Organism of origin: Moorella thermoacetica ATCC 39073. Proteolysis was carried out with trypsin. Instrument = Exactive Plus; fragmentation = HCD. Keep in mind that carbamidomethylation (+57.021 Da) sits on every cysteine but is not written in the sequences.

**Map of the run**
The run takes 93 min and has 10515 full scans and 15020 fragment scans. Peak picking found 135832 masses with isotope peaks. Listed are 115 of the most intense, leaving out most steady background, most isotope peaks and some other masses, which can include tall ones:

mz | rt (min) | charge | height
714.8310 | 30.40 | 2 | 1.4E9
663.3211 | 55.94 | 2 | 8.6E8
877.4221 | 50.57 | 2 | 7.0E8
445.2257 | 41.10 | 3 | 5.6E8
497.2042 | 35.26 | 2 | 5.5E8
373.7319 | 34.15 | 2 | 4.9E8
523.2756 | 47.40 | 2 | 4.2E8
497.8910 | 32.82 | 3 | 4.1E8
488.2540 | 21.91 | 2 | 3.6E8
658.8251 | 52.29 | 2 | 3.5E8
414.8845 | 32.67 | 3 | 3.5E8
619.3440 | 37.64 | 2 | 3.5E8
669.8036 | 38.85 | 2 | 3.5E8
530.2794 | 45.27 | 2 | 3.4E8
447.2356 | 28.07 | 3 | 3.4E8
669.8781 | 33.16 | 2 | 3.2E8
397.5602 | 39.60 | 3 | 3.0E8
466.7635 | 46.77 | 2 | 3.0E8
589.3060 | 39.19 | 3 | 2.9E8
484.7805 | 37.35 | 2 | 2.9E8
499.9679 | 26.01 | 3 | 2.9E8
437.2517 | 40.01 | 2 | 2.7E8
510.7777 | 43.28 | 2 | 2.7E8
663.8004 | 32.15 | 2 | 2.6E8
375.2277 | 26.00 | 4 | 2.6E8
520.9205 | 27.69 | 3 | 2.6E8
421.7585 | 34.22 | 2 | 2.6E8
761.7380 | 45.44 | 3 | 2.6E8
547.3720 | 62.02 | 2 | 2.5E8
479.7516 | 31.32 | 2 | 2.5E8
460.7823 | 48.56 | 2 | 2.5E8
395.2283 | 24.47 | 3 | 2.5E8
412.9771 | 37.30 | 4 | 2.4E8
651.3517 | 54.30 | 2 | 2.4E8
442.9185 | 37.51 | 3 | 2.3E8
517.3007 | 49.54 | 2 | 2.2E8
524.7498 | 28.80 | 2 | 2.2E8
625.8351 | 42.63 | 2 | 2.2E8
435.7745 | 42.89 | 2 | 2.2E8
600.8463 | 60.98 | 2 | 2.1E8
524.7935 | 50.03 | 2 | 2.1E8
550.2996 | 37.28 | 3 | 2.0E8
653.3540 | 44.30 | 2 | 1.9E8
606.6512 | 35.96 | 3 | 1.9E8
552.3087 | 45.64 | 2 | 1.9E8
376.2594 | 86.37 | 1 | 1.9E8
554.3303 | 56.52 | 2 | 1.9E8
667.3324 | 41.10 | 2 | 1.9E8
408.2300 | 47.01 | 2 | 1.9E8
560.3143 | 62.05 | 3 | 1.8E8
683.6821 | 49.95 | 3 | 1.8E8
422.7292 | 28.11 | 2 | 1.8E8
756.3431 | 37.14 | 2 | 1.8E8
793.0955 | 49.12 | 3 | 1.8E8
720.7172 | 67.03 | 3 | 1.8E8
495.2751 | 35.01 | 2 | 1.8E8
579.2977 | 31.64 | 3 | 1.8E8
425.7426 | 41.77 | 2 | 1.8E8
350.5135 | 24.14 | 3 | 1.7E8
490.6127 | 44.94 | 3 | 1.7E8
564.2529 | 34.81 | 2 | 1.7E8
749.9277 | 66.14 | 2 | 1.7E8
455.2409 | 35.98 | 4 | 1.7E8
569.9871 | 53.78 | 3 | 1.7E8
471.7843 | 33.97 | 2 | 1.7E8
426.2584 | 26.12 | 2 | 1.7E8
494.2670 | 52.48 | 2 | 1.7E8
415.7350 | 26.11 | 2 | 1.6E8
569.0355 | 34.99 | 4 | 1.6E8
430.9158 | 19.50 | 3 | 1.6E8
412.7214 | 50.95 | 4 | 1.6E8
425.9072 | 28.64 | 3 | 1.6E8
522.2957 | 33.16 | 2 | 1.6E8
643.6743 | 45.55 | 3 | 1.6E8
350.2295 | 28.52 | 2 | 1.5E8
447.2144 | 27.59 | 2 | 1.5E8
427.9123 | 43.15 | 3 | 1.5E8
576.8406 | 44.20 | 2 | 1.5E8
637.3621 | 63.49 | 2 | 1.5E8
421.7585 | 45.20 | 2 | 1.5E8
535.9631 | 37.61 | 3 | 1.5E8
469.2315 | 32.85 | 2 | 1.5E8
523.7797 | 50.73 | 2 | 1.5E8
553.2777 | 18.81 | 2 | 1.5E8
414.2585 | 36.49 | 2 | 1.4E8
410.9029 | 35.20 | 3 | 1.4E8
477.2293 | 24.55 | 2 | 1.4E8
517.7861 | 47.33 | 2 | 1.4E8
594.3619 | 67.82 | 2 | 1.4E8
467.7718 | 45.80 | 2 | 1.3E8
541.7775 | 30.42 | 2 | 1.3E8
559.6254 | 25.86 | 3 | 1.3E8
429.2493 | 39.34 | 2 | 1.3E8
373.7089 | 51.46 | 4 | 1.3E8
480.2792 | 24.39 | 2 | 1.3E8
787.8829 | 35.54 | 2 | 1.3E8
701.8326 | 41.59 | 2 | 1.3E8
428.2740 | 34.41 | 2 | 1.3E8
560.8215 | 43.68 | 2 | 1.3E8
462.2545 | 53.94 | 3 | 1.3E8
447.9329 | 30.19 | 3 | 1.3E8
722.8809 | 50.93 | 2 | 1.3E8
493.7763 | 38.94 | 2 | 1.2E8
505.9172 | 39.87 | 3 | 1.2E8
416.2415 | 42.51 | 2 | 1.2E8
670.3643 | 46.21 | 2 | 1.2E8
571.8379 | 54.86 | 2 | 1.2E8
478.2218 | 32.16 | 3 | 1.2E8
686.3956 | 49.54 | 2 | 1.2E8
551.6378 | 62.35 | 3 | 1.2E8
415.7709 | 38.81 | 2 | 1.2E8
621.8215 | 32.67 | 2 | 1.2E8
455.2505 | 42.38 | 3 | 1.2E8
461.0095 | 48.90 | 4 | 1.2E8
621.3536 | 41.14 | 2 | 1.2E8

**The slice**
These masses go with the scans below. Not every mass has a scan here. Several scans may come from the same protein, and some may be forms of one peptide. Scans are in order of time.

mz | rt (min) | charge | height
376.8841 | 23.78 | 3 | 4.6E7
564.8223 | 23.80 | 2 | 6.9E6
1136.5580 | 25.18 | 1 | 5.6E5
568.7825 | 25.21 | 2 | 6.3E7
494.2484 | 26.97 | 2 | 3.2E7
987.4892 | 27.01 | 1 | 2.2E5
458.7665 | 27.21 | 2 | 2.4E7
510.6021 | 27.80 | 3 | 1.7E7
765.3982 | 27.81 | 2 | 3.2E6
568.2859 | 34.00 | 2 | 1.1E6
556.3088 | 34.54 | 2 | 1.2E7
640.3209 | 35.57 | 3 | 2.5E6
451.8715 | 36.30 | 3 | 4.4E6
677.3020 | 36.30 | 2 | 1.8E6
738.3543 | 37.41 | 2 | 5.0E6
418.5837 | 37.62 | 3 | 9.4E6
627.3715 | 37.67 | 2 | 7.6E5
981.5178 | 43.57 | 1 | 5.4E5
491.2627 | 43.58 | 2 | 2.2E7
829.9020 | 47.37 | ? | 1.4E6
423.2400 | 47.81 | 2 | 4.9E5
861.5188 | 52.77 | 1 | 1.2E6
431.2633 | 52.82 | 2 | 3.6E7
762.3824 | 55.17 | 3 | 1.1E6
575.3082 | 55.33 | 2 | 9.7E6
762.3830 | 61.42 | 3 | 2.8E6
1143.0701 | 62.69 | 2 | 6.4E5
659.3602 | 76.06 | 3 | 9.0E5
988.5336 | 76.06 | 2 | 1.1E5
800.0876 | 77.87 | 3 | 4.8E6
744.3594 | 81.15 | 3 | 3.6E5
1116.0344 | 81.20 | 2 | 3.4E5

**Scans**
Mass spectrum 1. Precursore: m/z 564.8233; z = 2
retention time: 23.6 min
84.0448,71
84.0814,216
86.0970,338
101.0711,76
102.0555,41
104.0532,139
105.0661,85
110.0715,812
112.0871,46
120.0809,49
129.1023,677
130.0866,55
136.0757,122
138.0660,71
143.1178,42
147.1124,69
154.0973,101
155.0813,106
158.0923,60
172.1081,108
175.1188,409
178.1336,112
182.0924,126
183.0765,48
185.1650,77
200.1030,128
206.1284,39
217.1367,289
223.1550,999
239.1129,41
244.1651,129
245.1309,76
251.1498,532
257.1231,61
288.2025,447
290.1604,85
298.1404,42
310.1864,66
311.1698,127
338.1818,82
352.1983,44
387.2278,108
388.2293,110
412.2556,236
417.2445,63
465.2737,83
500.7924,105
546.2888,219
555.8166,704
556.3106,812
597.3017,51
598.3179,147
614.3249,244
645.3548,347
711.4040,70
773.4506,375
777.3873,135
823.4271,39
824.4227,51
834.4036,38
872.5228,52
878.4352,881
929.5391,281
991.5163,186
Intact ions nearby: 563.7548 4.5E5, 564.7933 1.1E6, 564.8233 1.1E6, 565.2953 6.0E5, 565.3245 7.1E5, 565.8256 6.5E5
Interpretation: QAGVKVEEIR
ID confidence: 99%
From: Xylulose kinase (xylB, Q2RGW8)
Ion assignments: 84.0448 immonium E-18 | 84.0814 immonium K-17 | 86.0970 immonium L/I | 101.0711 a1 | 102.0555 immonium E | 112.0871 immonium R-17 | 158.0923 y1-17 | 172.1081 a2 | 175.1188 y1 | 182.0924 b2-18 | 183.0765 b2-17 | 200.1030 b2 | 239.1129 b3-18 | 257.1231 b3 | 288.2025 y2 | 338.1818 b4-18 | 387.2278 y6^2+ | 417.2445 y3 | 465.2737 y8^2+ | 500.7924 y9^2+ | 546.2888 y4 | 555.8166 precursor-18^2+ | 556.3106 precursor-17^2+ | 645.3548 y5 | 773.4506 y6 | 823.4271 b8-18 | 872.5228 y7 | 929.5391 y8
Probably mixed in: HITYPEAAAR (2+), giving 251.1498 b2 | 352.1983 b3 | 388.2293 y4 | 614.3249 y6 | 777.3873 y7 | 878.4352 y8 | 991.5163 y9

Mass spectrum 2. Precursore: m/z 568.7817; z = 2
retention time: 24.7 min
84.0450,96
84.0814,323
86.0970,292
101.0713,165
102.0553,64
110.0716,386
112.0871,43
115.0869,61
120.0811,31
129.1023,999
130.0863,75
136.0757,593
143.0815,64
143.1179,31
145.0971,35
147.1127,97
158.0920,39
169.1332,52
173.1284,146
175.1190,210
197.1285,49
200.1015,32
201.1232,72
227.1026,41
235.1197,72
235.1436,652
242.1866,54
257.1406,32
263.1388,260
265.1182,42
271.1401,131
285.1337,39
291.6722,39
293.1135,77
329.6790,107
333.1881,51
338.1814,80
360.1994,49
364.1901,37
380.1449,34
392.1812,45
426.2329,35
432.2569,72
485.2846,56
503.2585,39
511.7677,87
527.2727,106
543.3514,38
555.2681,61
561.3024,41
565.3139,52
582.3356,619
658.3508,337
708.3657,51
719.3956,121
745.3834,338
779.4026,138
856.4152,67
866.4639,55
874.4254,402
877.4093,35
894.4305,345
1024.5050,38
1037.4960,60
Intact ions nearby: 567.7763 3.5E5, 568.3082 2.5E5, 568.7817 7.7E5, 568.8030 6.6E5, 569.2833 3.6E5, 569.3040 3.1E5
Interpretation: VYESPEVTGR
ID confidence: 99%
From: Xylulose kinase (xylB, Q2RGW8)
Ion assignments: 84.0450 immonium E-18 | 102.0553 immonium E | 112.0871 immonium R-17 | 136.0757 immonium Y | 158.0920 y1-17 | 175.1190 y1 | 235.1436 a2 | 263.1388 b2 | 329.6790 y6^2+ | 333.1881 y3 | 364.1901 a3 | 380.1449 int(YES) | 392.1812 b3 | 432.2569 y4 | 561.3024 y5 | 658.3508 y6 | 745.3834 y7 | 856.4152 y8-18 | 874.4254 y8 | 1037.4960 y9

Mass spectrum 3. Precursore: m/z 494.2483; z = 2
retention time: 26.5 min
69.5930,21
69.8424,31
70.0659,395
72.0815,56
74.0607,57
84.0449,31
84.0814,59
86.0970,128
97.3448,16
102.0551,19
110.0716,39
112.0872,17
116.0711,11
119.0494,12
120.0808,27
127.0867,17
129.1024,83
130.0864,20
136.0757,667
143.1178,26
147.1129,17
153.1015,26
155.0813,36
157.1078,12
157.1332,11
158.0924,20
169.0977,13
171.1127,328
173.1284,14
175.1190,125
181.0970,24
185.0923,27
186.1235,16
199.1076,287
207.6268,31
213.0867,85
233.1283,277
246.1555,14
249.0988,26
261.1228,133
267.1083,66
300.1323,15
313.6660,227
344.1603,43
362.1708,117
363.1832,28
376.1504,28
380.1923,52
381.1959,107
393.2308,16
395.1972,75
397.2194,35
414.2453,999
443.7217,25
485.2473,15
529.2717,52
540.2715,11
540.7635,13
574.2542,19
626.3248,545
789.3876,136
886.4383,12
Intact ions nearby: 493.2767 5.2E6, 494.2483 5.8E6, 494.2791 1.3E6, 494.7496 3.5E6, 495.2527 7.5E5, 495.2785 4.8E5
Interpretation: TPYPDPAAR
ID confidence: 99%
From: Xylulose kinase (xylB, Q2RGW8)
Ion assignments: 70.0659 immonium P | 74.0607 a1 | 112.0872 immonium R-17 | 136.0757 immonium Y | 157.1078 y1-18 | 158.0924 y1-17 | 169.0977 int(PA) | 171.1127 a2 | 175.1190 y1 | 181.0970 b2-18 | 185.0923 int(PD-28) | 199.1076 b2 | 207.6268 y4^2+ | 213.0867 int(PD) | 233.1283 int(PY-28) | 246.1555 y2 | 261.1228 int(PY) | 313.6660 y6^2+ | 344.1603 b3-18 | 362.1708 b3 | 376.1504 int(YPD) | 395.1972 y7^2+ | 397.2194 y4-17 | 414.2453 y4 | 443.7217 y8^2+ | 485.2473 precursor-18^2+ | 529.2717 y5 | 574.2542 b5 | 626.3248 y6 | 789.3876 y7 | 886.4383 y8

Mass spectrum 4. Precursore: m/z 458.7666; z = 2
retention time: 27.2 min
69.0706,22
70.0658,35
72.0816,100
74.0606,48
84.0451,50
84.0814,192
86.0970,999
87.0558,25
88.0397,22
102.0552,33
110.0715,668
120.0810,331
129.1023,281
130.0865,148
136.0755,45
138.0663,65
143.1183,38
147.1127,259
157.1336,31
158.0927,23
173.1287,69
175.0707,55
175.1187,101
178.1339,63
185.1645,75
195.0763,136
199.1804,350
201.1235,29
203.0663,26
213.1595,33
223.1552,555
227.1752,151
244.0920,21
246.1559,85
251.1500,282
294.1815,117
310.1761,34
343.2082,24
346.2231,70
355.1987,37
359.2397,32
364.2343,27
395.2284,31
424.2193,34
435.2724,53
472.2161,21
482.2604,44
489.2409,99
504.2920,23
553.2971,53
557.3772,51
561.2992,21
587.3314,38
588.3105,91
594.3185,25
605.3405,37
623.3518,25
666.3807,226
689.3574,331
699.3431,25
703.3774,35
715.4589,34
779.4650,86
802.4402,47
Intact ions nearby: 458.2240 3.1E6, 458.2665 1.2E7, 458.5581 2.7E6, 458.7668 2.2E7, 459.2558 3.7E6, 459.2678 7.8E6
Interpretation: HILASTFK
ID confidence: 99%
From: Xylulose kinase (xylB, Q2RGW8)
Ion assignments: 74.0606 immonium T | 84.0814 immonium K-17 | 86.0970 immonium L/I | 110.0715 immonium H | 120.0810 immonium F | 129.1023 y1-18 | 130.0865 y1-17 | 147.1127 y1 | 199.1804 int(IL-28) | 223.1552 a2 | 227.1752 int(IL) | 251.1500 b2 | 294.1815 y2 | 346.2231 b3-18 | 364.2343 b3 | 395.2284 y3 | 435.2724 b4 | 482.2604 y4 | 504.2920 b5-18 | 553.2971 y5 | 605.3405 b6-18 | 623.3518 b6 | 666.3807 y6 | 779.4650 y7

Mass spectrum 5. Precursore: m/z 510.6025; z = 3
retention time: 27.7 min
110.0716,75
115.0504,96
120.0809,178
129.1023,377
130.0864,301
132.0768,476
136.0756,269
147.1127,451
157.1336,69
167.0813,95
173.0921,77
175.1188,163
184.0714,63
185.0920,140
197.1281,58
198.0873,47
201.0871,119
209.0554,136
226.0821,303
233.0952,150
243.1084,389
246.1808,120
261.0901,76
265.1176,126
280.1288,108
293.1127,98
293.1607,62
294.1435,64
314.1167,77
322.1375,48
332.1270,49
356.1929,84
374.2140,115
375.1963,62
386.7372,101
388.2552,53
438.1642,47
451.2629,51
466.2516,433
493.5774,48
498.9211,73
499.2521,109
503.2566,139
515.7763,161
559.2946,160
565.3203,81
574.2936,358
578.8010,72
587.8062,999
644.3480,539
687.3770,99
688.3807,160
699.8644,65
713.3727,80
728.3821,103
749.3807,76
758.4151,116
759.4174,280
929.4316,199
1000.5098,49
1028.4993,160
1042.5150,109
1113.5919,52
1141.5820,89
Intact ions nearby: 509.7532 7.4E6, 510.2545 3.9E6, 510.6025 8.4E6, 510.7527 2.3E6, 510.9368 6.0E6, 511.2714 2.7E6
Interpretation: NQLGSEEVREAAVK
ID confidence: 99%
From: Xylulose kinase (xylB, Q2RGW8)
Ion assignments: 129.1023 y1-18 | 130.0864 y1-17 | 147.1127 y1 | 226.0821 b2-17 | 243.1084 b2 | 246.1808 y2 | 356.1929 b3 | 386.7372 y7^2+ | 388.2552 y4 | 451.2629 y8^2+ | 515.7763 y9^2+ | 559.2946 y10^2+ | 578.8010 y11-18^2+ | 587.8062 y11^2+ | 644.3480 y12^2+ | 699.8644 y13-17^2+
Probably mixed in: EMALAEAQR (2+), giving 175.1188 y1 | 261.0901 b2 | 332.1270 b3 | 374.2140 y3 | 503.2566 y4 | 574.2936 y5 | 687.3770 y6 | 758.4151 y7

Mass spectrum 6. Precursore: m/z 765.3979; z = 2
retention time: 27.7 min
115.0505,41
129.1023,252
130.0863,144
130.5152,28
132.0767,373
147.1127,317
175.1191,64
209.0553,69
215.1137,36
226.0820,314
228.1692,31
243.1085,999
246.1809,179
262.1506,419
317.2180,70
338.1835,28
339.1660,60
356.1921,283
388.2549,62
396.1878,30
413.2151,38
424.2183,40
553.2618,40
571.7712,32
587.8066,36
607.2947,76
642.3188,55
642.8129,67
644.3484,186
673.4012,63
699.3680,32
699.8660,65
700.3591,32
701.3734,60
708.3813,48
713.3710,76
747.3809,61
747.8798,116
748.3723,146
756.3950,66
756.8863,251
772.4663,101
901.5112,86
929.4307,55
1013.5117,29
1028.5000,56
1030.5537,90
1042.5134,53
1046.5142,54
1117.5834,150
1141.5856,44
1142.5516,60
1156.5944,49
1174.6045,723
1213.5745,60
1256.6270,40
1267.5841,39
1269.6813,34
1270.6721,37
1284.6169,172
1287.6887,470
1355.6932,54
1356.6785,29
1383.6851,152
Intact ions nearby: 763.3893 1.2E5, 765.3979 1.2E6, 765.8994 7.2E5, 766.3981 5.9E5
The same neutral mass as scan 5, in a different charge state and at about the same time. Recurring here: scan 5's b2, b3, y1, y2, y4, y11^2+ and y12^2+.
Interpretation: NQLGSEEVREAAVK
ID confidence: 99%
From: Xylulose kinase (xylB, Q2RGW8)
Ion assignments: 129.1023 y1-18 | 130.0863 y1-17 | 147.1127 y1 | 215.1137 a2 | 226.0820 b2-17 | 228.1692 y2-18 | 243.1085 b2 | 246.1809 y2 | 317.2180 y3 | 338.1835 b3-18 | 339.1660 b3-17 | 356.1921 b3 | 388.2549 y4 | 396.1878 b4-17 | 413.2151 b4 | 571.7712 b10^2+ | 587.8066 y11^2+ | 607.2947 b11^2+ | 642.8129 b12^2+ | 644.3484 y12^2+ | 673.4012 y6 | 699.3680 y13-18^2+ | 699.8660 y13-17^2+ | 708.3813 y13^2+ | 756.3950 precursor-18^2+ | 756.8863 precursor-17^2+ | 772.4663 y7 | 901.5112 y8 | 1030.5537 y9 | 1117.5834 y10 | 1142.5516 b10 | 1156.5944 y11-18 | 1174.6045 y11 | 1213.5745 b11 | 1256.6270 a12 | 1267.5841 b12-17 | 1269.6813 y12-18 | 1270.6721 y12-17 | 1284.6169 b12 | 1287.6887 y12 | 1355.6932 a13 | 1383.6851 b13

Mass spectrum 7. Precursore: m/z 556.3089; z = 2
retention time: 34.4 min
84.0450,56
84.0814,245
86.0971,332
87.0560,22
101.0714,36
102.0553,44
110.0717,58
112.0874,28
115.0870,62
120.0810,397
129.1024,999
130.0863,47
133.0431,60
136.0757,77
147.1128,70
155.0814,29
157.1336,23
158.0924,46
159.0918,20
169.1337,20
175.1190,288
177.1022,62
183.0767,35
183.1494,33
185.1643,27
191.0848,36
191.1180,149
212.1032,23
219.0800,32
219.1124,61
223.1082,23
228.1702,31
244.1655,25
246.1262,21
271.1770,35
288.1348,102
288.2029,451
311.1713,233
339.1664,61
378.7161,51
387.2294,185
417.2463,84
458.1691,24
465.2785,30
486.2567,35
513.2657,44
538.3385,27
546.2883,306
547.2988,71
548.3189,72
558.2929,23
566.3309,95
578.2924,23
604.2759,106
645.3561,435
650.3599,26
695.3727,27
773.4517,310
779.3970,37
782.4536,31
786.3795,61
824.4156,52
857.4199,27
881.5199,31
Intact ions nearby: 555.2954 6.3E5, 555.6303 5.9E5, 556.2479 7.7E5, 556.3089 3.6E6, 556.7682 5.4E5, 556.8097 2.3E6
Compared with scan 1, this peptide measures about 17.03 Da lighter. Shared peaks include scan 1's y1, y2, y3, y4, y5, y6, y6^2+ and y8^2+. Moved by the same mass: scan 1's b2 to 183.0767.
Interpretation: [Gln->pyro-Glu]-QAGVKVEEIR
ID confidence: 99%
From: Xylulose kinase (xylB, Q2RGW8)
Ion assignments: 84.0450 a1 | 84.0814 immonium K-17 | 86.0971 immonium L/I | 101.0714 immonium Q | 102.0553 immonium E | 112.0874 immonium R-17 | 155.0814 a2 | 158.0924 y1-17 | 175.1190 y1 | 183.0767 b2 | 212.1032 a3 | 228.1702 int(VK) | 271.1770 y2-17 | 288.2029 y2 | 311.1713 a4 | 339.1664 b4 | 378.7161 y6-17^2+ | 387.2294 y6^2+ | 417.2463 y3 | 465.2785 y8^2+ | 486.2567 int(KVEE) | 538.3385 a6 | 546.2883 y4 | 547.2988 precursor-18^2+ | 548.3189 b6-18 | 566.3309 b6 | 645.3561 y5 | 695.3727 b7 | 773.4517 y6 | 824.4156 b8

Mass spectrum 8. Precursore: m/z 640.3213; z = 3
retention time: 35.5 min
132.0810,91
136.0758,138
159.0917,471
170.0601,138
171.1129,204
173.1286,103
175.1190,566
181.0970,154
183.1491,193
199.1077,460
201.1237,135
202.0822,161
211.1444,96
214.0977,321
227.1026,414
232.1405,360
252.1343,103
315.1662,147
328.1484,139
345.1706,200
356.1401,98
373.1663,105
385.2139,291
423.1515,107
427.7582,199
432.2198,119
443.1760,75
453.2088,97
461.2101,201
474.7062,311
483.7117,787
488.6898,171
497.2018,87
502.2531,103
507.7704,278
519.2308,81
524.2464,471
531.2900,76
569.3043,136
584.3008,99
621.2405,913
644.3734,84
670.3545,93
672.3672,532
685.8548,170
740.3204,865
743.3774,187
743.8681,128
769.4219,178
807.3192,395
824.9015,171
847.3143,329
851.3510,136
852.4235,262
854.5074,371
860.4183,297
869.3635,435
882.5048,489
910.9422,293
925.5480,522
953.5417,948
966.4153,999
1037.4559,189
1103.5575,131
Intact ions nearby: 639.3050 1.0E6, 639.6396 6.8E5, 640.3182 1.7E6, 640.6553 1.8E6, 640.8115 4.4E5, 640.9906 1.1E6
Interpretation: VTSRVEPIAPETDAYDR
ID confidence: 99%
From: Xylulose kinase (xylB, Q2RGW8)
Ion assignments: 136.0758 immonium Y | 173.1286 a2 | 175.1190 y1 | 183.1491 int(PI-28) | 199.1077 int(EP-28) | 201.1237 b2 | 211.1444 int(PI) | 227.1026 int(EP) | 328.1484 int(PET) | 385.2139 b7^2+ | 443.1760 int(PETD) | 453.2088 y3 | 474.7062 y8-18^2+ | 483.7117 y8^2+ | 519.2308 y9^2+ | 524.2464 y4 | 644.3734 a6 | 672.3672 b6 | 740.3204 y6 | 769.4219 b7 | 851.3510 y7-18 | 854.5074 a8 | 869.3635 y7 | 882.5048 b8 | 925.5480 a9 | 953.5417 b9 | 966.4153 y8 | 1037.4559 y9

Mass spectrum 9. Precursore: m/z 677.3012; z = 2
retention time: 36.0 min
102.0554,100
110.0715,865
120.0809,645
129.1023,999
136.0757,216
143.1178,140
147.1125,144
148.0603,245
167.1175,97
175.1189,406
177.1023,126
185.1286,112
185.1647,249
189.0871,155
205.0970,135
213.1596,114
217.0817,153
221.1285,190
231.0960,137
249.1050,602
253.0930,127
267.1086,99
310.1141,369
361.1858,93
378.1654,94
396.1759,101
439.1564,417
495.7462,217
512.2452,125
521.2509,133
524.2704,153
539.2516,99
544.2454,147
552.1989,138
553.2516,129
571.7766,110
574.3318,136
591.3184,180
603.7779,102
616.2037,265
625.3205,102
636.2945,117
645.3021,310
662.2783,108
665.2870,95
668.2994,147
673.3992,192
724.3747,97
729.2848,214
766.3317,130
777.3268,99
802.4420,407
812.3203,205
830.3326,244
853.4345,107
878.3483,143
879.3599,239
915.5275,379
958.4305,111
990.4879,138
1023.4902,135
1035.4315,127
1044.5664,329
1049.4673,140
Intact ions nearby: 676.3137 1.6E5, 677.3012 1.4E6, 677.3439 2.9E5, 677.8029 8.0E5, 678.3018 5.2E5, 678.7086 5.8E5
Interpretation: DTM[Oxidation]HDLTKFTE
ID confidence: 99%
From: Xylulose kinase (xylB, Q2RGW8)
Ion assignments: 102.0554 immonium E | 110.0715 immonium H | 120.0809 immonium F | 148.0603 y1 | 189.0871 a2 | 217.0817 b2 | 231.0960 y2-18 | 249.1050 y2 | 253.0930 int(HD) | 378.1654 y3-18 | 396.1759 y3 | 495.7462 y8^2+ | 524.2704 y4 | 544.2454 b9-18^2+ | 553.2516 b9^2+ | 603.7779 b10^2+ | 616.2037 b5 | 625.3205 y5 | 645.3021 precursor-64^2+ | 665.2870 b6-64 | 668.2994 precursor-18^2+ | 729.2848 b6 | 766.3317 b7-64 | 812.3203 b7-18 | 830.3326 b7 | 853.4345 y7 | 958.4305 b8 | 990.4879 y8

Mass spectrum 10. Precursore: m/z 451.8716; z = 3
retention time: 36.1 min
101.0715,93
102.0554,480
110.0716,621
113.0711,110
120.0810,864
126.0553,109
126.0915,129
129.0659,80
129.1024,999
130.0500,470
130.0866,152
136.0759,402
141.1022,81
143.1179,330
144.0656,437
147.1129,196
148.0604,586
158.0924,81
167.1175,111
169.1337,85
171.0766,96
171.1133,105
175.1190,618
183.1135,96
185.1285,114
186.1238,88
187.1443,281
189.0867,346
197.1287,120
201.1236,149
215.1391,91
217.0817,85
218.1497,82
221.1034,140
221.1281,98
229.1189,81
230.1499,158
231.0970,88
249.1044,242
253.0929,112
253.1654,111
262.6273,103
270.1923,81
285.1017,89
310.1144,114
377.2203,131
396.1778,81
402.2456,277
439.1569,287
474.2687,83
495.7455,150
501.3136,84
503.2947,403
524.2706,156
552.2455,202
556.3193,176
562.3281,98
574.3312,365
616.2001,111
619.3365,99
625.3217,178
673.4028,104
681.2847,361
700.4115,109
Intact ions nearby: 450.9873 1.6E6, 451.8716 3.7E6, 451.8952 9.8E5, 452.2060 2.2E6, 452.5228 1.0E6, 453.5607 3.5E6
The same neutral mass as scan 9, at another charge and at about the same time. The peaks in common include scan 9's b2, b5, y1, y2, y3, y4, y5 and y8^2+.
Interpretation: DTM[Oxidation]HDLTKFTE
ID confidence: 99%
From: Xylulose kinase (xylB, Q2RGW8)
Ion assignments: 102.0554 immonium E | 110.0716 immonium H | 120.0810 immonium F | 130.0500 y1-18 | 148.0604 y1 | 189.0867 a2 | 217.0817 b2 | 231.0970 y2-18 | 249.1044 y2 | 377.2203 int(TKF) | 396.1778 y3 | 495.7455 y8^2+ | 524.2706 y4 | 616.2001 b5 | 625.3217 y5

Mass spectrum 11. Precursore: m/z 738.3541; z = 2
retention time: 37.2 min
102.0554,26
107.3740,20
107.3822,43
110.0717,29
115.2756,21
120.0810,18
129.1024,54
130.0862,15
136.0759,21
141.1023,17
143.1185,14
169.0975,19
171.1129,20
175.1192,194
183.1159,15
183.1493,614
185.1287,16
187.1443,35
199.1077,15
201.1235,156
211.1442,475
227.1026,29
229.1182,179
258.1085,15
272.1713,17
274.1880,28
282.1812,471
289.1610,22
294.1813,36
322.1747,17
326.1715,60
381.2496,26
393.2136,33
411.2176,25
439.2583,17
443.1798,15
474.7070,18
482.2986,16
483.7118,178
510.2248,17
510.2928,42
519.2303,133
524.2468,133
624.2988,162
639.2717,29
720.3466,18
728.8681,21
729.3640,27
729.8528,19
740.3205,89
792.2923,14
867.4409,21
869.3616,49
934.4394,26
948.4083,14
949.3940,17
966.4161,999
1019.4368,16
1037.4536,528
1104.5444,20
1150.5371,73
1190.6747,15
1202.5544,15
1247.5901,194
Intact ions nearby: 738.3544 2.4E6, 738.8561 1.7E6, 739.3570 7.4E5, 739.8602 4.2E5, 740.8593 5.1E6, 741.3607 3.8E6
Against scan 8, the neutral mass is about 443.25 Da lighter. Recurring here: scan 8's y1, y4, y6, y7, y8, y8^2+, y9 and y9^2+. Moved by the same mass: scan 8's b6 to 229.1182 (b2 here), b7 to 326.1715 (b3 here), b8 to 439.2583 (b4 here), b9 to 510.2928 (b5 here).
Interpretation: VEPIAPETDAYDR
ID confidence: 99%
From: Xylulose kinase (xylB, Q2RGW8)
Ion assignments: 102.0554 immonium E | 136.0759 immonium Y | 141.1023 int(AP-28) | 169.0975 int(AP) | 175.1192 y1 | 183.1493 int(PI-28) | 185.1287 int(IA) | 199.1077 int(EP-28) | 201.1235 a2 | 211.1442 int(PI) | 227.1026 int(EP) | 229.1182 b2 | 282.1812 int(PIA) | 326.1715 b3 | 439.2583 b4 | 443.1798 int(PETD) | 474.7070 y8-18^2+ | 482.2986 a5 | 483.7118 y8^2+ | 510.2248 y9-18^2+ | 510.2928 b5 | 519.2303 y9^2+ | 524.2468 y4 | 624.2988 y11^2+ | 639.2717 y5 | 740.3205 y6 | 869.3616 y7 | 948.4083 y8-18 | 949.3940 y8-17 | 966.4161 y8 | 1019.4368 y9-18 | 1037.4536 y9 | 1150.5371 y10 | 1247.5901 y11

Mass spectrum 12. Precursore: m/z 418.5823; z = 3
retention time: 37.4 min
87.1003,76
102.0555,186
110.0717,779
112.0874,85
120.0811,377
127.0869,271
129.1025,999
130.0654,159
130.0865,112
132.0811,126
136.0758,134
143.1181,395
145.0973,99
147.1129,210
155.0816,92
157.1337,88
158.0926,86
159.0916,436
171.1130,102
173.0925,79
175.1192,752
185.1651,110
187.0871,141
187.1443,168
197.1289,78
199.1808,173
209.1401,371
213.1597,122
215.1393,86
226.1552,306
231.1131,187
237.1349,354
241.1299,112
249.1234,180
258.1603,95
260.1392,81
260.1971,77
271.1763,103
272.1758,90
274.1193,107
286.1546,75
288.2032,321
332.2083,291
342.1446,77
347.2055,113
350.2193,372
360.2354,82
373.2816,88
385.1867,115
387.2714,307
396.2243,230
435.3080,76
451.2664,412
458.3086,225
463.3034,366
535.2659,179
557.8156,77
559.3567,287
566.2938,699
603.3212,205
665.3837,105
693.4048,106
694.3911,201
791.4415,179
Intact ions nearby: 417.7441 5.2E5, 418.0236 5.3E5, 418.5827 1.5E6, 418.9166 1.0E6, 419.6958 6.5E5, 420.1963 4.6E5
Interpretation: HVLLPKDYIR
ID confidence: 99%
From: Xylulose kinase (xylB, Q2RGW8)
Ion assignments: 110.0717 immonium H | 112.0874 immonium R-17 | 136.0758 immonium Y | 158.0926 y1-17 | 175.1192 y1 | 185.1651 int(VL-28) | 209.1401 a2 | 213.1597 int(VL) | 226.1552 int(PK) | 237.1349 b2 | 271.1763 y2-17 | 288.2032 y2 | 332.2083 b3-18 | 350.2193 b3 | 396.2243 y6^2+ | 435.3080 a4 | 451.2664 y3 | 463.3034 b4 | 566.2938 y4 | 694.3911 y5 | 791.4415 y6

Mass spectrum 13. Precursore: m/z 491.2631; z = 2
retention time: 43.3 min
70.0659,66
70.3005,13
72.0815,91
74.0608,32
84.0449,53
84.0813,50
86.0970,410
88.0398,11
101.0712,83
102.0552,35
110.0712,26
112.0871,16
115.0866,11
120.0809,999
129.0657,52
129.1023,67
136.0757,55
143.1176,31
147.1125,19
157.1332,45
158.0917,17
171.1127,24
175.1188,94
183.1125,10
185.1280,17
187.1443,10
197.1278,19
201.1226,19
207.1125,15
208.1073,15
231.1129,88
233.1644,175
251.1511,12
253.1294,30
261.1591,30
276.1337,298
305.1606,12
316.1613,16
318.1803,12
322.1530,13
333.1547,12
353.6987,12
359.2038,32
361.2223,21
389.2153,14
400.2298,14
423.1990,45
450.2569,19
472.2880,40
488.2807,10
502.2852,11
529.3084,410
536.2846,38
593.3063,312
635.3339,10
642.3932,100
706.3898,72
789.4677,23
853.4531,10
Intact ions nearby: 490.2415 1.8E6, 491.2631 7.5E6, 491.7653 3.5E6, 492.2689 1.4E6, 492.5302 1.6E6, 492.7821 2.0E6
Interpretation: GAFIGLTM[Oxidation]R
ID confidence: 99%
From: Xylulose kinase (xylB, Q2RGW8)
Ion assignments: 74.0608 immonium T | 86.0970 immonium L/I | 101.0712 a2 | 112.0871 immonium R-17 | 120.0809 immonium F | 129.0657 b2 | 143.1176 int(IG-28) | 158.0917 y1-17 | 171.1127 int(IG) | 175.1188 y1 | 233.1644 int(FI-28) | 261.1591 int(FI) | 276.1337 b3 | 318.1803 int(FIG) | 322.1530 y2 | 353.6987 y6^2+ | 359.2038 y3-64 | 361.2223 a4 | 389.2153 b4 | 423.1990 y3 | 472.2880 y4-64 | 529.3084 y5-64 | 536.2846 y4 | 593.3063 y5 | 642.3932 y6-64 | 706.3898 y6 | 853.4531 y7

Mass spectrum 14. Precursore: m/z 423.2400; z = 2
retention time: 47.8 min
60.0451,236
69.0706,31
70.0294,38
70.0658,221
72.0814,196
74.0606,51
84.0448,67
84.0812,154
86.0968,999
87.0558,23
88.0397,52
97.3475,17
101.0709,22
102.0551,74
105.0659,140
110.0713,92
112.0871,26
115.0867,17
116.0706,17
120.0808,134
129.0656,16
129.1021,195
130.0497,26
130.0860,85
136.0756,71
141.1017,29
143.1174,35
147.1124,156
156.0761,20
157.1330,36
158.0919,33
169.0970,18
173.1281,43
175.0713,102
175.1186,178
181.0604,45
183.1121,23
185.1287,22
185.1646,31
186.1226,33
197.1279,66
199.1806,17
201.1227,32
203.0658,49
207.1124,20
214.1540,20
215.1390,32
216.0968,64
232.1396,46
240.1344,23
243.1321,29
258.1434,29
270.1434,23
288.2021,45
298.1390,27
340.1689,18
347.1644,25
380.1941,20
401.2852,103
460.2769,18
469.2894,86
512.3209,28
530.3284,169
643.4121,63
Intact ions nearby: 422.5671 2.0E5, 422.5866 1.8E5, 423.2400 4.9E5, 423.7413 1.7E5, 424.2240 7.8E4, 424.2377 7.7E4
Interpretation: DSLELLR
ID confidence: 99%
From: Xylulose kinase (xylB, Q2RGW8)
Ion assignments: 60.0451 immonium S | 84.0448 immonium E-18 | 86.0968 immonium L/I | 88.0397 a1 | 102.0551 immonium E | 112.0871 immonium R-17 | 158.0919 y1-17 | 175.0713 a2 | 175.1186 y1 | 203.0658 b2 | 288.2021 y2 | 298.1390 b3-18 | 401.2852 y3 | 512.3209 y4-18 | 530.3284 y4 | 643.4121 y5

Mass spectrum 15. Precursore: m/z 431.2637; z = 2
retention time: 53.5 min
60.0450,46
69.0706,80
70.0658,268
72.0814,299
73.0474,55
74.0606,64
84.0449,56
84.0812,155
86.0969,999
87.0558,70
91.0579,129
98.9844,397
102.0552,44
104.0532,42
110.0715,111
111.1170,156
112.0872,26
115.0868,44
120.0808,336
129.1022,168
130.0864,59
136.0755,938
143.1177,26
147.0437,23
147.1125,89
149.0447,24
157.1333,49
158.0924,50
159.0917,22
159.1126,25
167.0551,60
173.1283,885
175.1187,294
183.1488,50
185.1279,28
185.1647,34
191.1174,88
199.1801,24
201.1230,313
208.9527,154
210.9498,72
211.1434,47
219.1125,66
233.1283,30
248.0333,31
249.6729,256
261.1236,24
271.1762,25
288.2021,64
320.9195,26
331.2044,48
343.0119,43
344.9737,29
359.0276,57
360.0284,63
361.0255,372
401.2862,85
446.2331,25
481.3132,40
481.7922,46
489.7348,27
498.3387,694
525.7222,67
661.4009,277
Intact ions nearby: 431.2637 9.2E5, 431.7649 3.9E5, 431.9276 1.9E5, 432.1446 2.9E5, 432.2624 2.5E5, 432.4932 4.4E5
Interpretation: SLYPLLR
ID confidence: 99%
From: Xylulose kinase (xylB, Q2RGW8)
Ion assignments: 60.0450 a1 | 70.0658 immonium P | 86.0969 immonium L/I | 112.0872 immonium R-17 | 136.0755 immonium Y | 158.0924 y1-17 | 173.1283 a2 | 175.1187 y1 | 183.1488 int(PL-28) | 201.1230 b2 | 211.1434 int(PL) | 233.1283 int(YP-28) | 249.6729 y4^2+ | 261.1236 int(YP) | 271.1762 y2-17 | 288.2021 y2 | 331.2044 y5^2+ | 401.2862 y3 | 481.3132 y4-17 | 498.3387 y4 | 661.4009 y5

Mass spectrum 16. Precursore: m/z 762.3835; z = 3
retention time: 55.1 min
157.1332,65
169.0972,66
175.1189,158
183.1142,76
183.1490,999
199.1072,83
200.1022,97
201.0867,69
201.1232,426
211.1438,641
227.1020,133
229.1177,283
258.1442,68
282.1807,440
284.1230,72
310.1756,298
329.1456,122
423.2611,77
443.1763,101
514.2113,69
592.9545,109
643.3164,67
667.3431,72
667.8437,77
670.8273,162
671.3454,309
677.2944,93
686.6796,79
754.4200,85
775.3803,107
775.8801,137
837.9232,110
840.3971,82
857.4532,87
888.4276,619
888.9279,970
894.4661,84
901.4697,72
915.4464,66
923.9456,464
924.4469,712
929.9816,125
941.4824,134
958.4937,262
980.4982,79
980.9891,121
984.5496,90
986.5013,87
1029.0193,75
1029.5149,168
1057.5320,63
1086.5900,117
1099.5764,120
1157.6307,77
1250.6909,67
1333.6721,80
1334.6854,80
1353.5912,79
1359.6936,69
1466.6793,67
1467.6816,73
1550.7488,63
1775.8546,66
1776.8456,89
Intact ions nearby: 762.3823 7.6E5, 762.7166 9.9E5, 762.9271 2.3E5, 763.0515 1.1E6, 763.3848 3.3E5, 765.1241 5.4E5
Relative to scan 11, the neutral mass is about 809.44 Da heavier. Shared peaks include scan 11's b2. Shifted by that mass, divided by the ion's charge: scan 11's y1 to 984.5496 (y7 here), y4 to 1333.6721 (y10 here), y8 to 1775.8546 (y14 here), y8^2+ to 888.4276 (y14^2+ here), y9^2+ to 923.9456 (y15^2+ here).
Interpretation: VEPIAPETDAYDRLYEIYK
ID confidence: 99%
From: Xylulose kinase (xylB, Q2RGW8)
Ion assignments: 201.1232 a2 | 229.1177 b2 | 282.1807 int(PIA) | 310.1756 y2 | 423.2611 y3 | 443.1763 int(PETD) | 514.2113 int(PETDA) | 667.3431 y10^2+ | 667.8437 y10^2+ M+1 | 775.3803 y12^2+ | 775.8801 y12^2+ M+1 | 888.4276 y14^2+ | 888.9279 y14^2+ M+1 | 923.9456 y15^2+ | 924.4469 y15^2+ M+1 | 984.5496 y7 | 1029.0193 y17^2+ | 1029.5149 y17^2+ M+1 | 1099.5764 y8 | 1333.6721 y10 | 1334.6854 y10 M+1 | 1775.8546 y14 | 1776.8456 y14 M+1

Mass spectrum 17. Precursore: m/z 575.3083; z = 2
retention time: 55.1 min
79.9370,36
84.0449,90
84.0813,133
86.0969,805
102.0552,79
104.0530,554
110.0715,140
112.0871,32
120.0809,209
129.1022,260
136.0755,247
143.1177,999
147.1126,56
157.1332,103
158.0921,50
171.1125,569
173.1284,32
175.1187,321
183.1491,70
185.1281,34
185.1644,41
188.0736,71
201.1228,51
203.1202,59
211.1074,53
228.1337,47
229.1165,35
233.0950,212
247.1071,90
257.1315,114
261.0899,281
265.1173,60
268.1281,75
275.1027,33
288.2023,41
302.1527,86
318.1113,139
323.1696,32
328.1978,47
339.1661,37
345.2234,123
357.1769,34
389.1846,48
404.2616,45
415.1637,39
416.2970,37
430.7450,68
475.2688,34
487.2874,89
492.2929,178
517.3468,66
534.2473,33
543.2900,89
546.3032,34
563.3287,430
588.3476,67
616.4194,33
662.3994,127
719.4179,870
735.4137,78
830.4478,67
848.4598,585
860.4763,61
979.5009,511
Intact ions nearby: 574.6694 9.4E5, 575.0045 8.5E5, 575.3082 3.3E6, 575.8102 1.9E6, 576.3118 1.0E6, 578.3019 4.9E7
Interpretation: AVMEGVAFGLR
ID confidence: 99%
From: Xylulose kinase (xylB, Q2RGW8)
Ion assignments: 84.0449 immonium E-18 | 86.0969 immonium L/I | 102.0552 immonium E | 104.0530 immonium M | 112.0871 immonium R-17 | 120.0809 immonium F | 143.1177 a2 | 158.0921 y1-17 | 171.1125 b2 | 175.1187 y1 | 228.1337 int(GVA) | 233.0950 int(ME-28) | 261.0899 int(ME) | 288.2023 y2 | 302.1527 b3 | 318.1113 int(MEG) | 328.1978 y3-17 | 345.2234 y3 | 357.1769 int(EGVA) | 475.2688 y4-17 | 492.2929 y4 | 546.3032 y5-17 | 563.3287 y5 | 662.3994 y6 | 719.4179 y7 | 830.4478 y8-18 | 848.4598 y8 | 979.5009 y9

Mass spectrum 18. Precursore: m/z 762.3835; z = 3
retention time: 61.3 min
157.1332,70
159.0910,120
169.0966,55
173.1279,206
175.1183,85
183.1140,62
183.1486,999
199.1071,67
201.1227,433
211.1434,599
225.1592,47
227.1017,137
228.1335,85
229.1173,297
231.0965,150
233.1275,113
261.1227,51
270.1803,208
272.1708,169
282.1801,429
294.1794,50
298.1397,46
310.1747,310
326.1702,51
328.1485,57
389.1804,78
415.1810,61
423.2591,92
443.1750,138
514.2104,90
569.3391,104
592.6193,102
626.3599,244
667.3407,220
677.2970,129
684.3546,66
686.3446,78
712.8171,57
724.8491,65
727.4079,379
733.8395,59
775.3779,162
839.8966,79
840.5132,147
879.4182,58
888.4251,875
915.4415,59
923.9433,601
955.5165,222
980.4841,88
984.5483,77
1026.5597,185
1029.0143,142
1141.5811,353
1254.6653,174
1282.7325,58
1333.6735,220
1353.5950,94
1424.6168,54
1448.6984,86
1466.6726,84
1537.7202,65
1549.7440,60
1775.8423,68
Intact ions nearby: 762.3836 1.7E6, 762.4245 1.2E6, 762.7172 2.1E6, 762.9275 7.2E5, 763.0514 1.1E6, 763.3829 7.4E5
The same precursor as scan 16, but 6 min later. Shared peaks include scan 16's y7, y10, y10^2+, y12^2+, y14, y14^2+, y15^2+ and y17^2+.
Interpretation: VEPIAPETDAYDRLYEIYK
ID confidence: 99%
From: Xylulose kinase (xylB, Q2RGW8)
Ion assignments: 201.1227 a2 | 229.1173 b2 | 282.1801 int(PIA) | 298.1397 int(APE) | 310.1747 y2 | 326.1702 b3 | 328.1485 int(PET) | 423.2591 y3 | 443.1750 int(PETD) | 514.2104 int(PETDA) | 667.3407 y10^2+ | 686.3446 y17^3+ | 724.8491 y11^2+ | 775.3779 y12^2+ | 839.8966 y13^2+ | 879.4182 y14-18^2+ | 888.4251 y14^2+ | 923.9433 y15^2+ | 980.4841 y16^2+ | 984.5483 y7 | 1029.0143 y17^2+ | 1333.6735 y10 | 1448.6984 y11 | 1549.7440 y12 | 1775.8423 y14
Probably mixed in: VGILDADITGPSIPR (2+), giving 175.1183 y1 | 270.1803 b3 | 272.1708 y2 | 569.3391 y5 | 626.3599 y6 | 684.3546 b7 | 727.4079 y7 | 955.5165 y9 | 1026.5597 y10 | 1141.5811 y11 | 1254.6653 y12

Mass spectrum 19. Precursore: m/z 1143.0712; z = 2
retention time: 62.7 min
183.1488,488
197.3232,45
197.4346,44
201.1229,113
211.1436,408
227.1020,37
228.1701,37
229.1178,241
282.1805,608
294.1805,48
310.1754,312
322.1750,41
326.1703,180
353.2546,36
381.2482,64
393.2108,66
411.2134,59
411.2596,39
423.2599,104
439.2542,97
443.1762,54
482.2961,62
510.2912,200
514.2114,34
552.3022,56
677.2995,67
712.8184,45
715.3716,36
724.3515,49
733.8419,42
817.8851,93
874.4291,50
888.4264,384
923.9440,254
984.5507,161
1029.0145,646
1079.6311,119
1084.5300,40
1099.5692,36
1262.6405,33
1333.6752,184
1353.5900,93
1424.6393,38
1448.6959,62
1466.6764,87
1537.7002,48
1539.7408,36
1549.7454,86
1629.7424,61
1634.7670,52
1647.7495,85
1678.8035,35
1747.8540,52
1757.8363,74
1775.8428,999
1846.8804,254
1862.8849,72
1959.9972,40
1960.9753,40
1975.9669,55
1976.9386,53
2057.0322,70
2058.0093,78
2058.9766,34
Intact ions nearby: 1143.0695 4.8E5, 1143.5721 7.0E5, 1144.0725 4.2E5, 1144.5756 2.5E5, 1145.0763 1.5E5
The same neutral mass as scan 16, at another charge, but 8 min later. Shared peaks include that scan's y3, y7, y8, y10, y14, y14^2+, y15^2+ and y17^2+.
Interpretation: VEPIAPETDAYDRLYEIYK
ID confidence: 99%
From: Xylulose kinase (xylB, Q2RGW8)
Ion assignments: 183.1488 int(PI-28) | 201.1229 a2 | 211.1436 int(PI) | 227.1020 int(EP) | 229.1178 b2 | 282.1805 int(PIA) | 310.1754 y2 | 326.1703 b3 | 411.2596 a4 | 423.2599 y3 | 439.2542 b4 | 443.1762 int(PETD) | 482.2961 a5 | 510.2912 b5 | 514.2114 int(PETDA) | 552.3022 y4 | 715.3716 y5 | 888.4264 y14^2+ | 923.9440 y15^2+ | 984.5507 y7 | 1029.0145 y17^2+ | 1084.5300 y18-18^2+ | 1099.5692 y8 | 1262.6405 y9 | 1333.6752 y10 | 1448.6959 y11 | 1549.7454 y12 | 1678.8035 y13 | 1757.8363 y14-18 | 1775.8428 y14 | 1846.8804 y15 | 1862.8849 b16 | 1975.9669 b17 | 2057.0322 y17

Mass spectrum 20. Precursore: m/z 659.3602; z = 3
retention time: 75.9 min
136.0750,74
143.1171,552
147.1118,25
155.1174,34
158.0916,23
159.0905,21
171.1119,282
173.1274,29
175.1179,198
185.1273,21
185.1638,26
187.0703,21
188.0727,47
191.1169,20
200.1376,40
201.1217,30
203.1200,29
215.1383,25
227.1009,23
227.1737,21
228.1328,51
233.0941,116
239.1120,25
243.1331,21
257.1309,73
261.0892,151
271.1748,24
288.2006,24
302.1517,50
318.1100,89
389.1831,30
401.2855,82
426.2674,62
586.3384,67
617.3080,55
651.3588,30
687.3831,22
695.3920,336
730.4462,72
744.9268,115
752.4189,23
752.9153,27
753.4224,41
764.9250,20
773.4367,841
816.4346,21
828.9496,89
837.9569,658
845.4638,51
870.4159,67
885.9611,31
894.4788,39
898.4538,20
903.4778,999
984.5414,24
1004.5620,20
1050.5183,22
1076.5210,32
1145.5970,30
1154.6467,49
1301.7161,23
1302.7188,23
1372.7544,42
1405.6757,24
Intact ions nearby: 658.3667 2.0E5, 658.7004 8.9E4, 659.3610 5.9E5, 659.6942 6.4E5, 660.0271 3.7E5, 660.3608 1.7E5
Against scan 17, the neutral mass is about 826.46 Da heavier. Shared peaks include that scan's b2, b3, y1 and y2.
Interpretation: AVMEGVAFGLRDSLELLR
ID confidence: 99%
From: Xylulose kinase (xylB, Q2RGW8)
Ion assignments: 143.1171 a2 | 158.0916 y1-17 | 171.1119 b2 | 173.1274 int(SL-28) | 175.1179 y1 | 187.0703 int(EG) | 201.1217 int(SL) | 215.1383 int(LE-28) | 227.1737 int(LL) | 228.1328 int(GVA) | 233.0941 int(ME-28) | 243.1331 int(LE) | 261.0892 int(ME) | 271.1748 y2-17 | 288.2006 y2 | 302.1517 b3 | 318.1100 int(MEG) | 401.2855 y3 | 586.3384 y10^2+ | 651.3588 y11-17^2+ | 695.3920 y12^2+ | 730.4462 y6 | 744.9268 y13^2+ | 764.9250 y14-17^2+ | 773.4367 y14^2+ | 828.9496 y15-18^2+ | 837.9569 y15^2+ | 845.4638 y7 | 894.4788 y16-18^2+ | 903.4778 y16^2+ | 984.5414 y8-17 | 1154.6467 y10-17 | 1301.7161 y11-17 | 1302.7188 y11-17 M+1 | 1372.7544 y12-17

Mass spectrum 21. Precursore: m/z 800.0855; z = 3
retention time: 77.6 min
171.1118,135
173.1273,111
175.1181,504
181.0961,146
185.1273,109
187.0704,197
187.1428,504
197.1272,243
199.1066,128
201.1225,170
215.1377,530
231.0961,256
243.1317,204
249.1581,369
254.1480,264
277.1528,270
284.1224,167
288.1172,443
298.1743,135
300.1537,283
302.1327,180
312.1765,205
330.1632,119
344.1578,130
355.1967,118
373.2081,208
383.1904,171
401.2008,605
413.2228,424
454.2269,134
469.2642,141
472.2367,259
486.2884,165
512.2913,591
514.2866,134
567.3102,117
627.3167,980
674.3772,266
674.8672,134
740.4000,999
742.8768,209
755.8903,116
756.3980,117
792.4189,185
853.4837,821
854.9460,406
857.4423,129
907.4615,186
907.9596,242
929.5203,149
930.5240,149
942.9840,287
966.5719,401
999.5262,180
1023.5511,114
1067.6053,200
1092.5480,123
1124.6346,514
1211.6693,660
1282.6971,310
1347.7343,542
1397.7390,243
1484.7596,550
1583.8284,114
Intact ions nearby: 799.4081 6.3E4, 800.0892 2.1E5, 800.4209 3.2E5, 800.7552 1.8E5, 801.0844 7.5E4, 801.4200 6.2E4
Interpretation: LTGELATEVSDASGTLLLDVTHR
ID confidence: 99%
From: Xylulose kinase (xylB, Q2RGW8)
Ion assignments: 173.1273 int(VT-28) | 175.1181 y1 | 185.1273 int(LA) | 187.0704 int(GE) | 187.1428 a2 | 197.1272 b2-18 | 201.1225 int(VT) | 215.1377 b2 | 231.0961 int(TE) | 243.1317 int(EL) | 254.1480 b3-18 | 284.1224 int(ATE-18) | 288.1172 int(TGE) | 300.1537 int(GEL) | 302.1327 int(ATE) | 312.1765 y2 | 330.1632 int(TEV) | 373.2081 a4 | 383.1904 b4-18 | 401.2008 b4 | 413.2228 y3 | 486.2884 a5 | 512.2913 y4 | 514.2866 b5 | 567.3102 b6-18 | 627.3167 y5 | 740.4000 y6 | 792.4189 y15^2+ | 853.4837 y7 | 907.4615 y17^2+ | 907.9596 y17^2+ M+1 | 942.9840 y18^2+ | 966.5719 y8 | 999.5262 y19^2+ | 1067.6053 y9 | 1092.5480 y21^2+ | 1124.6346 y10 | 1211.6693 y11 | 1282.6971 y12 | 1397.7390 y13 | 1484.7596 y14 | 1583.8284 y15

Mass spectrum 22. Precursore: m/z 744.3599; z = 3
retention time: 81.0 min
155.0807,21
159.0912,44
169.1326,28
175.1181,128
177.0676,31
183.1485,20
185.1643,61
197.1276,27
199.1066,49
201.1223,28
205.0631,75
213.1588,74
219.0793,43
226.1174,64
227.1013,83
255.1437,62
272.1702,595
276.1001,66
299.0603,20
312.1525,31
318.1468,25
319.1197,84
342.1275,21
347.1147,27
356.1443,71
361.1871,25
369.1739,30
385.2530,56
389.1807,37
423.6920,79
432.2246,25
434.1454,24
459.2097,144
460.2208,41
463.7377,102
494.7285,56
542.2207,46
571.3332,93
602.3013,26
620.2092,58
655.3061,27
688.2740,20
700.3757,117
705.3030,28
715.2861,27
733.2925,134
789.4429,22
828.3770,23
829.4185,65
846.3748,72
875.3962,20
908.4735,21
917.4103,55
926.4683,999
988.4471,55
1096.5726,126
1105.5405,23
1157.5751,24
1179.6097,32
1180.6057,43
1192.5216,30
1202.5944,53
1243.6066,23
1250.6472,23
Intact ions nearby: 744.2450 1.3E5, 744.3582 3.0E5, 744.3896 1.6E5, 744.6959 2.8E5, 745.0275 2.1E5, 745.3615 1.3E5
Interpretation: CWSGEILAAM[Oxidation]GLPEEWLPR
ID confidence: 99%
From: Xylulose kinase (xylB, Q2RGW8)
Ion assignments: 159.0912 immonium W | 175.1181 y1 | 177.0676 int(M[Oxidation]G-28) | 199.1066 int(PE-28) | 205.0631 int(M[Oxidation]G) | 219.0793 int(AM[Oxidation]) | 227.1013 int(PE) | 255.1437 y2-17 | 272.1702 y2 | 276.1001 int(AM[Oxidation]G) | 318.1468 int(M[Oxidation]GL) | 319.1197 a2 | 347.1147 b2 | 356.1443 int(PEE) | 385.2530 y3 | 389.1807 int(AM[Oxidation]GL) | 434.1454 b3 | 463.7377 y7^2+ | 542.2207 int(PEEW) | 571.3332 y4 | 620.2092 b5 | 655.3061 int(PEEWL) | 700.3757 y5 | 705.3030 a6 | 715.2861 b6-18 | 733.2925 b6 | 829.4185 y6 | 846.3748 b7 | 917.4103 b8 | 926.4683 y7 | 988.4471 b9 | 1096.5726 y9 | 1179.6097 y10-64 | 1180.6057 y10-64 M+1 | 1243.6066 y10 | 1250.6472 y11-64

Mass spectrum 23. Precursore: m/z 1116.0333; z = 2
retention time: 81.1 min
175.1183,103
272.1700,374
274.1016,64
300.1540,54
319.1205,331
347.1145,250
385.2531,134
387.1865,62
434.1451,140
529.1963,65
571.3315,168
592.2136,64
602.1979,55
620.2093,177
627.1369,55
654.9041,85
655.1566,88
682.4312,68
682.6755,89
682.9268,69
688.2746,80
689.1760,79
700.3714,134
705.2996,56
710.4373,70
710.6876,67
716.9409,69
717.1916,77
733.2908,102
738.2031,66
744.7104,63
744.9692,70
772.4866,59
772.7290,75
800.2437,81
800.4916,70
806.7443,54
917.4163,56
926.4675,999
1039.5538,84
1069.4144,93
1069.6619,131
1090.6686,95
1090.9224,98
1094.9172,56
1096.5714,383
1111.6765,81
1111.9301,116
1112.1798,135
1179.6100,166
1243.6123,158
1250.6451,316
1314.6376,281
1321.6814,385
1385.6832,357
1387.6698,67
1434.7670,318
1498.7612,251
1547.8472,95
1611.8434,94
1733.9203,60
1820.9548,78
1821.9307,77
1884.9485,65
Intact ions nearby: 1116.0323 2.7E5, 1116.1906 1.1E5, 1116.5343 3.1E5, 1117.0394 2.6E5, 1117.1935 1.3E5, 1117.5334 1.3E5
Same neutral mass as scan 22, in a different charge state and at about the same time. Recurring here: scan 22's y1, y2, y3, y4, y5, y7, y9 and y10.
Interpretation: CWSGEILAAM[Oxidation]GLPEEWLPR
ID confidence: 99%
From: Xylulose kinase (xylB, Q2RGW8)
Ion assignments: 175.1183 y1 | 272.1700 y2 | 274.1016 int(SGE) | 300.1540 int(GEI) | 319.1205 a2 | 347.1145 b2 | 385.2531 y3 | 387.1865 int(SGEI) | 434.1451 b3 | 571.3315 y4 | 592.2136 a5 | 602.1979 b5-18 | 620.2093 b5 | 700.3714 y5 | 705.2996 a6 | 733.2908 b6 | 917.4163 b8 | 926.4675 y7 | 1039.5538 y8 | 1096.5714 y9 | 1179.6100 y10-64 | 1243.6123 y10 | 1250.6451 y11-64 | 1314.6376 y11 | 1321.6814 y12-64 | 1385.6832 y12 | 1434.7670 y13-64 | 1498.7612 y13 | 1547.8472 y14-64 | 1611.8434 y14 | 1733.9203 y16-64 | 1884.9485 y17

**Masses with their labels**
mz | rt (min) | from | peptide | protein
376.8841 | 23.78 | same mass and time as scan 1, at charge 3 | QAGVKVEEIR | xylB
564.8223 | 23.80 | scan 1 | QAGVKVEEIR | xylB
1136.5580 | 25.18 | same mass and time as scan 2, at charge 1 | VYESPEVTGR | xylB
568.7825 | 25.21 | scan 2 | VYESPEVTGR | xylB
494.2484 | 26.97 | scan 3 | TPYPDPAAR | xylB
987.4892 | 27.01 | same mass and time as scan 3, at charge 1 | TPYPDPAAR | xylB
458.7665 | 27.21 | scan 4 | HILASTFK | xylB
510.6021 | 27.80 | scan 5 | NQLGSEEVREAAVK | xylB
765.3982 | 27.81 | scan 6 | NQLGSEEVREAAVK | xylB
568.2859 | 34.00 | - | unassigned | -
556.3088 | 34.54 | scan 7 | [Gln->pyro-Glu]-QAGVKVEEIR | xylB
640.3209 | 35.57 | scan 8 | VTSRVEPIAPETDAYDR | xylB
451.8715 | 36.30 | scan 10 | DTM[Oxidation]HDLTKFTE | xylB
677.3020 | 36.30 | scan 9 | DTM[Oxidation]HDLTKFTE | xylB
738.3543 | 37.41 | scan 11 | VEPIAPETDAYDR | xylB
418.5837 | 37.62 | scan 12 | HVLLPKDYIR | xylB
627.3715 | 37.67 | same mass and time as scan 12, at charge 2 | HVLLPKDYIR | xylB
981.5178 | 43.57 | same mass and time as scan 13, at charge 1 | GAFIGLTM[Oxidation]R | xylB
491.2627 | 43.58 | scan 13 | GAFIGLTM[Oxidation]R | xylB
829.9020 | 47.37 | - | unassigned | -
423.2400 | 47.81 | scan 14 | DSLELLR | xylB
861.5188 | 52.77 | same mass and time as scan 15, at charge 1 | SLYPLLR | xylB
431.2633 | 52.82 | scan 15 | SLYPLLR | xylB
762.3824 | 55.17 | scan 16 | VEPIAPETDAYDRLYEIYK | xylB
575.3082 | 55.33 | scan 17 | AVMEGVAFGLR | xylB
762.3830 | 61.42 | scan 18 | VEPIAPETDAYDRLYEIYK | xylB
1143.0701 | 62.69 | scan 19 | VEPIAPETDAYDRLYEIYK | xylB
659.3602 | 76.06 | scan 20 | AVMEGVAFGLRDSLELLR | xylB
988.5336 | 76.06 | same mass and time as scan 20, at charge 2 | AVMEGVAFGLRDSLELLR | xylB
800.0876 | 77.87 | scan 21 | LTGELATEVSDASGTLLLDVTHR | xylB
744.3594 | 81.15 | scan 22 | CWSGEILAAM[Oxidation]GLPEEWLPR | xylB
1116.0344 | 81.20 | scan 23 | CWSGEILAAM[Oxidation]GLPEEWLPR | xylB

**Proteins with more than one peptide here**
- Scans 1, 2, 3, 4, 5, 6, 7, 8, 9, 10, 11, 12, 13, 14, 15, 16, 17, 18, 19, 20, 21, 22 and 23: 17 peptides of Xylulose kinase (xylB, Q2RGW8). These scans cover residues 154-163, 166-217, 310-323, 356-373, 382-409, 422-429 and 469-509 of its 509 residues.